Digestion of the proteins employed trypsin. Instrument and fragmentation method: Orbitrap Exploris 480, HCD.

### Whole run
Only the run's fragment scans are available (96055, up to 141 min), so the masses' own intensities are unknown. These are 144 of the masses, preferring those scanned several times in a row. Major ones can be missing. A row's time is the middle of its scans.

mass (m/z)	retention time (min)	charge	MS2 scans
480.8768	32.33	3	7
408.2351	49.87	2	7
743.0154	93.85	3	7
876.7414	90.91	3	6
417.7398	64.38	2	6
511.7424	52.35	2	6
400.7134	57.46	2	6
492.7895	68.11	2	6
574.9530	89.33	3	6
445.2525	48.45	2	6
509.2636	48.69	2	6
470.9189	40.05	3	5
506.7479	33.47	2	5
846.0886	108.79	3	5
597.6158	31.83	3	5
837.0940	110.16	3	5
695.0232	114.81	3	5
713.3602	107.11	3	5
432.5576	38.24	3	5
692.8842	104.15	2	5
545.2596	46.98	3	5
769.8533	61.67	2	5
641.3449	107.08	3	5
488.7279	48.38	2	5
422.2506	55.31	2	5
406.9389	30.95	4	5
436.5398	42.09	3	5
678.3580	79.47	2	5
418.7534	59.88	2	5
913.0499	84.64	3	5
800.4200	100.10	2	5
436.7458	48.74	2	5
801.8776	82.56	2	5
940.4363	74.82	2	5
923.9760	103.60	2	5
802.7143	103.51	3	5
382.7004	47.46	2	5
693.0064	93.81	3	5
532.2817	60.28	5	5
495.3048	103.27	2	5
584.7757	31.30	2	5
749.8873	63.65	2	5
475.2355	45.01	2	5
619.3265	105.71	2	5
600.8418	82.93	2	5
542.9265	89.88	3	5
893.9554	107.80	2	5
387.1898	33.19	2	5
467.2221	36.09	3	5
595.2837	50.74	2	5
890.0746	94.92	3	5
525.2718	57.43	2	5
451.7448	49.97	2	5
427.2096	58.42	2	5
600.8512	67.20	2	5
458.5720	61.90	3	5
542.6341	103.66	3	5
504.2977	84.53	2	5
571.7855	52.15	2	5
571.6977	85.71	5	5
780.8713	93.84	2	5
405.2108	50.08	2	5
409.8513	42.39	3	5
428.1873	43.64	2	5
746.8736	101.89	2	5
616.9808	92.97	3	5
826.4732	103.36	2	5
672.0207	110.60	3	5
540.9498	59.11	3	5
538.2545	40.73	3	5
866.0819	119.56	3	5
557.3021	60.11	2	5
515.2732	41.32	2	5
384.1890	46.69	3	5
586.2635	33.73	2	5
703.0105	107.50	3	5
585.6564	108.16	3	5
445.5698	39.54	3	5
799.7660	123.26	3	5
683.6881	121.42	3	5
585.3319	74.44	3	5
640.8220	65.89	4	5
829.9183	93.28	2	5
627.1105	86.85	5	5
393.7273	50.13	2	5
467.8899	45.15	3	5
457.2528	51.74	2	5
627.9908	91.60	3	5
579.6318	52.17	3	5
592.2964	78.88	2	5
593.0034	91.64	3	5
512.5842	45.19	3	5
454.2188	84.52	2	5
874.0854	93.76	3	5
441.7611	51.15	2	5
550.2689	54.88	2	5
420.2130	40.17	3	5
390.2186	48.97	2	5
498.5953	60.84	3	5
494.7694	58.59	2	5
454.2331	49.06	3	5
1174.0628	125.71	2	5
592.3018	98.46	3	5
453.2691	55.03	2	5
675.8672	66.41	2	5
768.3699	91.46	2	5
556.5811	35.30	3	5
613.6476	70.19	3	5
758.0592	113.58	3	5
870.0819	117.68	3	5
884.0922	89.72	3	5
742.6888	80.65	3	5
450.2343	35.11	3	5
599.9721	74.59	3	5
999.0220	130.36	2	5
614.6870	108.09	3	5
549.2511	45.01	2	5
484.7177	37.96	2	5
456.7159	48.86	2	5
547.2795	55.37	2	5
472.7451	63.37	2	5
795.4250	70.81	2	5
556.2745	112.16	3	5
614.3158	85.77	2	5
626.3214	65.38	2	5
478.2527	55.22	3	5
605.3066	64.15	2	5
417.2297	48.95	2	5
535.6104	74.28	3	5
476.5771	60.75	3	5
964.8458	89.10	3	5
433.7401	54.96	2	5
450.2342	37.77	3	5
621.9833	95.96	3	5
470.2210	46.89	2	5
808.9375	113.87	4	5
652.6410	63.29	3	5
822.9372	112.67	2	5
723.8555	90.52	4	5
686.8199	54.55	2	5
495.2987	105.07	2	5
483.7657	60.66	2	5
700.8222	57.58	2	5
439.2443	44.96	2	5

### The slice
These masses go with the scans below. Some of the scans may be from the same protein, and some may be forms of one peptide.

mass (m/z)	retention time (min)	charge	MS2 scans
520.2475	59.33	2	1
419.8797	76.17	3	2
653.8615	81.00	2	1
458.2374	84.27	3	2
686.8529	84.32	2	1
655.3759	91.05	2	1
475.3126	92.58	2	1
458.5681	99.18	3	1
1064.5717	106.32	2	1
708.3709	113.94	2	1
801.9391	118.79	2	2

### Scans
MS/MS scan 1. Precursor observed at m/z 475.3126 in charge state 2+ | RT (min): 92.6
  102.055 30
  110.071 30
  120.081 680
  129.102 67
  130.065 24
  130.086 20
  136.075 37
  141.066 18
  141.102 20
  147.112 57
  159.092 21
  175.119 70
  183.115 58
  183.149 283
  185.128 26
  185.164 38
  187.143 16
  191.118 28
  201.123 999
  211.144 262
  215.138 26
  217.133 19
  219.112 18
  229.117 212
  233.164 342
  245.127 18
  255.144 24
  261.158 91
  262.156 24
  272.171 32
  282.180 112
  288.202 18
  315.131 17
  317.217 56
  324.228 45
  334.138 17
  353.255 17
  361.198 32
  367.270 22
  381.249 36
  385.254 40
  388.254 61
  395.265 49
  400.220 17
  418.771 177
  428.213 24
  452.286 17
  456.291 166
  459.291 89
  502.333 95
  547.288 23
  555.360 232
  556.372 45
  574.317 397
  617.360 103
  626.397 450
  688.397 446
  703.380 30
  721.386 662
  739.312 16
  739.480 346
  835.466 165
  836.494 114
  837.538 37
Proposed sequence: LPLAVALPR
Confidence in the match: 99%
Marked peaks:
y1+: 175.119
y2+: 272.171
y3+: 385.254
y4+: 456.291
y5+: 555.360
y6+: 626.397
y7+: 739.480
y8++: 418.771
b2+: 211.144
b3+: 324.228
b4+: 395.265
y2-NH3+: 255.144
a2+: 183.149
a4+: 367.270
int PLA: 282.180
int PLAV: 381.249
int PLAVA: 452.286
Probably co-isolated: DLFDAAGLK [z=2] - y1+ 147.112, b2+ 229.117, y3+ 317.217, y4+ 388.254, y5+ 459.291, y6+ 574.317, y7+ 721.386

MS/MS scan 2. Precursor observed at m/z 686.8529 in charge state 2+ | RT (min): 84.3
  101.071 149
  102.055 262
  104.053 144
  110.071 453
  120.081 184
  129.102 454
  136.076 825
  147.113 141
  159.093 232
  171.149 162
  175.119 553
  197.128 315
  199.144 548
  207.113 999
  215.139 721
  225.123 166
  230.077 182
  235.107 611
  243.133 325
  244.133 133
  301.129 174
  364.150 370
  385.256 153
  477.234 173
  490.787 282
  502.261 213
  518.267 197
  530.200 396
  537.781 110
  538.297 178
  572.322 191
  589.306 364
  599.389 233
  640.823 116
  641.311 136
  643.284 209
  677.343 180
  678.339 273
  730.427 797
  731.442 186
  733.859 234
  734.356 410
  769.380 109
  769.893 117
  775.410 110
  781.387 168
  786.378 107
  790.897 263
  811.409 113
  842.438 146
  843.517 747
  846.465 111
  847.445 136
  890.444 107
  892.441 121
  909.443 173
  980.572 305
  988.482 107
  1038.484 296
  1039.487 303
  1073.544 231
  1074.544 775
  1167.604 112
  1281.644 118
Proposed sequence: NDYHIMTLPLR
Confidence in the match: 99%
Marked peaks:
y1+: 175.119
y3+: 385.256
y5+: 599.389
y6+: 730.427
y7+: 843.517
y8+: 980.572
y8++: 490.787
y9++: 572.322
b2+: 230.077
b4+: 530.200
b5+: 643.284
precursor-NH3++: 678.339
M immonium: 104.053
H immonium: 110.071
Y immonium: 136.076

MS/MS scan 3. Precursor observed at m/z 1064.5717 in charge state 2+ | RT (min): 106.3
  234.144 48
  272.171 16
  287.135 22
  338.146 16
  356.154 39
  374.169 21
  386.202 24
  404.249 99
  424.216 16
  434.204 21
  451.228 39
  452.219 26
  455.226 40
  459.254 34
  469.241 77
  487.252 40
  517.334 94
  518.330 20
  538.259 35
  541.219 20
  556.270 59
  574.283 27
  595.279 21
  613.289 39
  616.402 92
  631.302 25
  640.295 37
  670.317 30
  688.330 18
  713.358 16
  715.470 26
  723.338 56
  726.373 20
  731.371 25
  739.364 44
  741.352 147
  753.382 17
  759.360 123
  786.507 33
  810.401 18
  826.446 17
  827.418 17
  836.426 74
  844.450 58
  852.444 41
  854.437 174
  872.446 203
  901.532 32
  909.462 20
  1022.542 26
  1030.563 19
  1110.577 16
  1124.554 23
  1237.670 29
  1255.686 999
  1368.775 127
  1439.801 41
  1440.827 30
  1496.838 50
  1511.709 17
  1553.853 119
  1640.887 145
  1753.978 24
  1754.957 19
Proposed sequence: GAGTSLSGGAIPQEDAVVLGLSK isolated at M+1
Confidence in the match: 99%
Marked peaks:
y2+: 234.144
y4+: 404.249
y5+: 517.334
y6+: 616.402
y7+: 715.470
y8+: 786.507
y9+: 901.532
y10+: 1030.563
y12+: 1255.686
y13+: 1368.775
y14+: 1439.801
y15+: 1496.838
y16+: 1553.853
y17+: 1640.887
y18+: 1753.978
b4+: 287.135
b5+: 374.169
b6+: 487.252
b7+: 574.283
b8+: 631.302
b9+: 688.330
b10+: 759.360
b11+: 872.446
b17+: 1511.709
y12-H2O+: 1237.670
b5-H2O+: 356.154
b6-H2O+: 469.241
b7-H2O+: 556.270
b8-H2O+: 613.289
b9-H2O+: 670.317
b10-H2O+: 741.352
b11-H2O+: 854.437
a6+: 459.254
a10+: 731.371
a11+: 844.450
int PQEDAV: 640.295

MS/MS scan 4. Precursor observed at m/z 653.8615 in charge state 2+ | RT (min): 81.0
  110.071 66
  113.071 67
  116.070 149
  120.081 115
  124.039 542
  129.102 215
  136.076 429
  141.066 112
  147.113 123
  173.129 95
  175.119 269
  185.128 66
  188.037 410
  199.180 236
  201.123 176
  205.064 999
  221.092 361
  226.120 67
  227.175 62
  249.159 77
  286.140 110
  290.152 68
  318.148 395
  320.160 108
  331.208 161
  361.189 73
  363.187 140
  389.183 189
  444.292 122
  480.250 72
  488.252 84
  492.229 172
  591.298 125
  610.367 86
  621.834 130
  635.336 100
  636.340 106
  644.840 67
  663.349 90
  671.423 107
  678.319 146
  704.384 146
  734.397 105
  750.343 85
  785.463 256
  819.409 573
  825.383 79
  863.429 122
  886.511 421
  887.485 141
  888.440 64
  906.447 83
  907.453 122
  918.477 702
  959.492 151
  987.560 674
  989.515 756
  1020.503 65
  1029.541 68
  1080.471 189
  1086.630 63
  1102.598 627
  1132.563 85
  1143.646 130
Proposed sequence: YGVTTNNLLGVR
Confidence in the match: 99%
Marked peaks:
y1+: 175.119
y3+: 331.208
y4+: 444.292
y6+: 671.423
y7+: 785.463
y8+: 886.511
y9+: 987.560
y10+: 1086.630
y11+: 1143.646
b2+: 221.092
b3+: 320.160
b7+: 750.343
b8+: 863.429
b9-NH3+: 959.492
Y immonium: 136.076
Probably co-isolated: GM[+15.9949]LAVDLVESEK [z=2] - y1+ 147.113, b2+ 205.064, b3+ 318.148, y3+ 363.187, b4+ 389.183, b5+ 488.252, y4+ 492.229, y5+ 591.298, y6+ 704.384, y7+ 819.409, y8+ 918.477, y9+ 989.515, y10+ 1102.598

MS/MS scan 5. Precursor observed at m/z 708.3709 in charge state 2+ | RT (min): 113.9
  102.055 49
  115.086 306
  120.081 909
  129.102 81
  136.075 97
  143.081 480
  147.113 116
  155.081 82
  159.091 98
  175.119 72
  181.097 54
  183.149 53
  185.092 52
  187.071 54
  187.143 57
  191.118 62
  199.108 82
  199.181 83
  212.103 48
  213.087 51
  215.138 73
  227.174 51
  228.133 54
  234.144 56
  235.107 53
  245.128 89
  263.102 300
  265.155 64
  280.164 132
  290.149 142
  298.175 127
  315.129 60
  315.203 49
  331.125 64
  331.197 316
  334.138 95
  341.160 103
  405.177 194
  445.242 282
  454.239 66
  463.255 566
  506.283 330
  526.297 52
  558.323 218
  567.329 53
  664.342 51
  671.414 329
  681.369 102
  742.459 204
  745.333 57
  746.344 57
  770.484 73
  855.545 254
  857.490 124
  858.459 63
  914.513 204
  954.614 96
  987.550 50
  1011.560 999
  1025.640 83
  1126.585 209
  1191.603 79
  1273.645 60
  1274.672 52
Proposed sequence: AAFDPGWILNPSK
Confidence in the match: 50%
Could also be: AAFDPGWLLNPSK, probability 50%
I/L variants: identical fragment masses.
Marked peaks under the best match:
y1+: 147.113
y2+: 234.144
y3+: 331.197
y4+: 445.242
y5+: 558.323
y6+: 671.414
y7+: 857.490
y8+: 914.513
y9+: 1011.560
y9++: 506.283
y10+: 1126.585
y11+: 1273.645
b2+: 143.081
b3+: 290.149
b4+: 405.177
b7+: 745.333
y1-H2O+: 129.102
y12-NH3++: 664.342
a2+: 115.086
int PG: 155.081
int PS: 185.092
int IL-CO: 199.181
int NP: 212.103
int DP: 213.087
int IL: 227.174
int LN: 228.133
int FD-CO: 235.107
int FD: 263.102
int AFD: 334.138
int PGW: 341.160
int PGWIL: 567.329
int PGWILN: 681.369
F immonium: 120.081
W immonium: 159.091

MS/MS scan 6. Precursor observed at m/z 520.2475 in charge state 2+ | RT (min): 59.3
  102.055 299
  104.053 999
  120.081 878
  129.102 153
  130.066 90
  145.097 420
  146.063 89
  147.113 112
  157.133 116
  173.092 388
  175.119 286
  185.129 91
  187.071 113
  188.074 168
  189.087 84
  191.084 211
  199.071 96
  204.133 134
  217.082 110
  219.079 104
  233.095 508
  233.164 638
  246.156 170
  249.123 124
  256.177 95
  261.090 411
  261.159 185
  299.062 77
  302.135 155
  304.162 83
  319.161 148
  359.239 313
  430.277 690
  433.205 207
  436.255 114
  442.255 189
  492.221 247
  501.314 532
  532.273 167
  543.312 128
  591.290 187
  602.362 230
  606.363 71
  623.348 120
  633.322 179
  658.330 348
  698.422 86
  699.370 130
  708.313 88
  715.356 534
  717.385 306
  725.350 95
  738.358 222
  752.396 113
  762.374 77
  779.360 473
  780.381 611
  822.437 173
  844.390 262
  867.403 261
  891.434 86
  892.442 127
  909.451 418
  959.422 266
Proposed sequence: TAEFVGMER
Confidence in the match: 99%
Marked peaks:
y1+: 175.119
y2+: 304.162
y4+: 492.221
y5+: 591.290
y6+: 738.358
y7+: 867.403
b2+: 173.092
b3+: 302.135
a2+: 145.097
int EFVG: 433.205
E immonium: 102.055
M immonium: 104.053
F immonium: 120.081
Probably co-isolated: RVWTDGEDTAALAR [z=3] - y2+ 246.156, b2+ 256.177, y3+ 359.239, y4+ 430.277, b3+ 442.255, y5+ 501.314, y6+ 602.362, b5+ 658.330, b6+ 715.356, y7+ 717.385, b7+ 844.390, b8+ 959.422

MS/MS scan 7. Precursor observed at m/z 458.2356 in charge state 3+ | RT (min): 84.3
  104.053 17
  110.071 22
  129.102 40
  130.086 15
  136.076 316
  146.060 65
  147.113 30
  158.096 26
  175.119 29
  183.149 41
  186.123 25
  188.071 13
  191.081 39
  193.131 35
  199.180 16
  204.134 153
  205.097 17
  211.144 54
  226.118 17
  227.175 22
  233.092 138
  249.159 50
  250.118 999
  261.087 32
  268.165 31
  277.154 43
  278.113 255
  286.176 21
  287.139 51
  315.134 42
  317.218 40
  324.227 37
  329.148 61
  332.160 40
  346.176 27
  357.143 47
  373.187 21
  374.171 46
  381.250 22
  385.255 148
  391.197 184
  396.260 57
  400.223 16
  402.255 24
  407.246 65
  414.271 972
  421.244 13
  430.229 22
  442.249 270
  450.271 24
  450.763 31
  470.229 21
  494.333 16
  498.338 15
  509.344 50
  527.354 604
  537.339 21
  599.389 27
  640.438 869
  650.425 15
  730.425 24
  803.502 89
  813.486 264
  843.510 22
Same neutral mass as scan 2, in a different charge state and at about the same time. Recurring here: that scan's y1+, y3+, y5+, y6+ and y7+.
Proposed sequence: NDYHIMTLPLR
Confidence in the match: 85%
Marked peaks:
y1+: 175.119
y3+: 385.255
y3++: 193.131
y4+: 498.338
y5+: 599.389
y6+: 730.425
y7+: 843.510
M immonium: 104.053
H immonium: 110.071
Y immonium: 136.076

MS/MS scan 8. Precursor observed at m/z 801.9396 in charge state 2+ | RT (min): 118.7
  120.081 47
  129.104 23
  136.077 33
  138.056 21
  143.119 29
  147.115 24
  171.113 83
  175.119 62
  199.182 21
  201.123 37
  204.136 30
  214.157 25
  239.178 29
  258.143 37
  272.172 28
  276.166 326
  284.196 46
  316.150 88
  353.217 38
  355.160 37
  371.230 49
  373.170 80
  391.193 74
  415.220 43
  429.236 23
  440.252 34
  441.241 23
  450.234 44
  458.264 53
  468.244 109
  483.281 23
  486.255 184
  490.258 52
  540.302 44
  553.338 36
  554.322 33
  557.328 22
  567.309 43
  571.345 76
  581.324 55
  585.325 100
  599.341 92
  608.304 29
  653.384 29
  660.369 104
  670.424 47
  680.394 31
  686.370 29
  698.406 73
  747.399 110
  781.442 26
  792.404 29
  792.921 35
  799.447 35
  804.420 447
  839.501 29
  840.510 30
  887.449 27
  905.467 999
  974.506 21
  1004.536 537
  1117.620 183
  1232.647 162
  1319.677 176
Proposed sequence: LGLSDLVTGSGLVDTR
Confidence in the match: 99%
Marked peaks:
y1+: 175.119
y2+: 276.166
y3+: 391.193
y4+: 490.258
y6+: 660.369
y7+: 747.399
y8+: 804.420
y9+: 905.467
y10+: 1004.536
y11+: 1117.620
y12+: 1232.647
y13+: 1319.677
b2+: 171.113
b3+: 284.196
b4+: 371.230
b5+: 486.255
b6+: 599.341
b7+: 698.406
y9-H2O+: 887.449
b4-H2O+: 353.217
b5-H2O+: 468.244
b6-H2O+: 581.324
b7-H2O+: 680.394
b8-H2O+: 781.442
a2+: 143.119
a5+: 458.264
a6+: 571.345
int LS: 201.123
int GLS: 258.143
int LSD: 316.150
int GLSD: 373.170
int SDLV: 415.220
int LSDL: 429.236

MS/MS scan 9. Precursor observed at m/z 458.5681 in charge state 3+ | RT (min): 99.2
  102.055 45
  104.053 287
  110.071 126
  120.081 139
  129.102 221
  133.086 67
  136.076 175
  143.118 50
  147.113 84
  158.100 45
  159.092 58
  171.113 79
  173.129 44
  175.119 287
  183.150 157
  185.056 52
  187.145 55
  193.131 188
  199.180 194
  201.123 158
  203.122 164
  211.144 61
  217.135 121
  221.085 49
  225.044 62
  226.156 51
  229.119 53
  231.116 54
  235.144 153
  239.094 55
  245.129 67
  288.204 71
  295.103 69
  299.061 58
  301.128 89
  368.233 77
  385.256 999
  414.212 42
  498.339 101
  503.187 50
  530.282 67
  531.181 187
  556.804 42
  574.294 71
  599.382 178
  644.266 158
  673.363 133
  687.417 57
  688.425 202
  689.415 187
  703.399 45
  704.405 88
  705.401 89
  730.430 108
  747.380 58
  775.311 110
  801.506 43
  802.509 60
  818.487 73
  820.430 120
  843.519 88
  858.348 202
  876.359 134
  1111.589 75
Compared with scan 2, this peptide measures about 0.99 Da heavier. Shared peaks include scan 2's y1+, y3+, y5+, y6+ and y7+. Moved by the same mass: that scan's b4+ to 531.181, b5+ to 644.266.
Proposed sequence: N[+0.9840]DYHIMTLPLR
Confidence in the match: 95%
Marked peaks:
y1+: 175.119
y2+: 288.204
y3+: 385.256
y3++: 193.131
y4+: 498.339
y5+: 599.382
y6+: 730.430
y7+: 843.519
b4+: 531.181
b5+: 644.266
b6+: 775.311
b7+: 876.359
y3-NH3+: 368.233
b7-H2O+: 858.348
a4+: 503.187
int LP-CO: 183.150
int LP: 211.144
int YH: 301.128
int YHI: 414.212
M immonium: 104.053
H immonium: 110.071
Y immonium: 136.076

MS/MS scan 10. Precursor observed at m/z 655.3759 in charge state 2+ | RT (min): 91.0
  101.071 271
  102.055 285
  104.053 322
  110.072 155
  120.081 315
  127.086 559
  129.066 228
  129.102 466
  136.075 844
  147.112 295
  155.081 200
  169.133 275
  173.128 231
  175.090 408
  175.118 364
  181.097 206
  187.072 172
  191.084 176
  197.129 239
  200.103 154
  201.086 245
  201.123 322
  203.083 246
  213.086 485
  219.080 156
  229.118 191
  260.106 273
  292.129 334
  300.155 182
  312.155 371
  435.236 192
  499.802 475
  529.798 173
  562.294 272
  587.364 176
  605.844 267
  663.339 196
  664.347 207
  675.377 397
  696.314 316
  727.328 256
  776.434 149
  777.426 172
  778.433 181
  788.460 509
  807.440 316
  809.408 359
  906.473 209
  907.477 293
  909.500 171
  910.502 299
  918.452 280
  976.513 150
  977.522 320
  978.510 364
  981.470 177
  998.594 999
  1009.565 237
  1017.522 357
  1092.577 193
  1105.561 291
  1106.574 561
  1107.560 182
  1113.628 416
Proposed sequence: VPDPILLNSVSR
Confidence in the match: 99%
Marked peaks:
y1+: 175.118
y5+: 562.294
y6+: 675.377
y7+: 788.460
y9+: 998.594
y9++: 499.802
y10+: 1113.628
y11++: 605.844
b2+: 197.129
b3+: 312.155
a2+: 169.133

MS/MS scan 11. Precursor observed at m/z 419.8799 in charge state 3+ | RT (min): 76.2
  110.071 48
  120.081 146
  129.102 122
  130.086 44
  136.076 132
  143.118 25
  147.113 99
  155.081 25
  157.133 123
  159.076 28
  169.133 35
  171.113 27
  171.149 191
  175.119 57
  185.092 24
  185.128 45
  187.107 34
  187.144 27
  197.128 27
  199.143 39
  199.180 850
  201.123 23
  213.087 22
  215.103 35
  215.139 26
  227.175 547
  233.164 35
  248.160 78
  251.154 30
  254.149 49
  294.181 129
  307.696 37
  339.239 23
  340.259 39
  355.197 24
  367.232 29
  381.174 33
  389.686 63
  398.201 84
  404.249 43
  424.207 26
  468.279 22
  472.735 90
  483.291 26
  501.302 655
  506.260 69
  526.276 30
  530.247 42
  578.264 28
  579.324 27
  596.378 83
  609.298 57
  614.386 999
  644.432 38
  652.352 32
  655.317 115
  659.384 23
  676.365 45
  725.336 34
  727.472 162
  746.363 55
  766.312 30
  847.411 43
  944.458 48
Proposed sequence: VVDPTHWEFK
Confidence in the match: 99%
Marked peaks:
y1+: 147.113
y2+: 294.181
y4+: 609.298
y5+: 746.363
y6+: 847.411
y6++: 424.207
y7+: 944.458
y7++: 472.735
y8++: 530.247
b2+: 199.143
y1-H2O+: 129.102
y1-NH3+: 130.086
a2+: 171.149
H immonium: 110.071
F immonium: 120.081

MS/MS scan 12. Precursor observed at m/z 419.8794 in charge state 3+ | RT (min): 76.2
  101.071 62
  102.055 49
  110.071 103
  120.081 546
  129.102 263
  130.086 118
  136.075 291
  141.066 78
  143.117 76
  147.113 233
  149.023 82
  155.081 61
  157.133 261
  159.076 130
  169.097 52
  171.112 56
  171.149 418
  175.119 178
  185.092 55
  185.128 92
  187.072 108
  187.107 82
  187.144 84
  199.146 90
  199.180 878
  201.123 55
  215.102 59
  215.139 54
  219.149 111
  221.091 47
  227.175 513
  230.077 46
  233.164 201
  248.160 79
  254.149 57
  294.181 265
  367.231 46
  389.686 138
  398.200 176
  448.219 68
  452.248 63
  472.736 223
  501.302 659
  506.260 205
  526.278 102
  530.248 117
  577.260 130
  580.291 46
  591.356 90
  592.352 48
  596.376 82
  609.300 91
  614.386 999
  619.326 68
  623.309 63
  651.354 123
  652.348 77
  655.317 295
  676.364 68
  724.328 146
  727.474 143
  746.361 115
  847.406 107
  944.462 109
Same precursor as scan 11 and at about the same time. The peaks in common include scan 11's y1+, y2+, y4+, y5+, y6+, y7+, y7++ and y8++.
Proposed sequence: VVDPTHWEFK
Confidence in the match: 99%
Marked peaks:
y1+: 147.113
y2+: 294.181
y4+: 609.300
y5+: 746.361
y6+: 847.406
y7+: 944.462
y7++: 472.736
y8++: 530.248
b2+: 199.146
y1-H2O+: 129.102
y1-NH3+: 130.086
a2+: 171.149
E immonium: 102.055
H immonium: 110.071
F immonium: 120.081

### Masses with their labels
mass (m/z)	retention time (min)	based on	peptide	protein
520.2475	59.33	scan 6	TAEFVGMER	ntrX
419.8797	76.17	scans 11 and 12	VVDPTHWEFK	Substrate-binding component of ABC transporter (Q1M4C7)
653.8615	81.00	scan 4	YGVTTNNLLGVR	glcD
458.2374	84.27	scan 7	NDYHIMTLPLR	ntrX
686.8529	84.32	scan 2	NDYHIMTLPLR	ntrX
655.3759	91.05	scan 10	VPDPILLNSVSR	Substrate-binding component of ABC transporter (Q1M4C7)
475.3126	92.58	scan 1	LPLAVALPR	glcD
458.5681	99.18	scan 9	N[+0.9840]DYHIMTLPLR	ntrX
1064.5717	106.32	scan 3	GAGTSLSGGAIPQEDAVVLGLSK isolated at M+1	glcD
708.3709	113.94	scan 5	AAFDPGWILNPSK (I or L uncertain)	glcD
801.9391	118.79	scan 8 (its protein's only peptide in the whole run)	LGLSDLVTGSGLVDTR	Endonuclease/exonuclease/phosphatase domain-containing protein (Q1MHK6) (rests on one peptide)

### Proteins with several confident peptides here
- Scans 1, 3, 4 and 5: 4 peptides of Glycolate oxidase subunit (glcD, Q1MKZ4, Rhizobium johnstonii). These scans cover residues 55-63, 86-108, 172-183 and 457-469 of its 479 residues.
- Scans 2, 6, 7 and 9: 2 peptides of C4-dicarboxylate transport transcriptional regulatory protein DctD (ntrX, Q1MGZ3, Rhizobium johnstonii). These scans cover residues 399-409 and 434-442 of its 454 residues.
- Scans 10, 11 and 12: 2 peptides of Substrate-binding component of ABC transporter (pRL120333, Q1M4C7, Rhizobium johnstonii). These scans cover residues 81-90 and 147-158 of its 524 residues.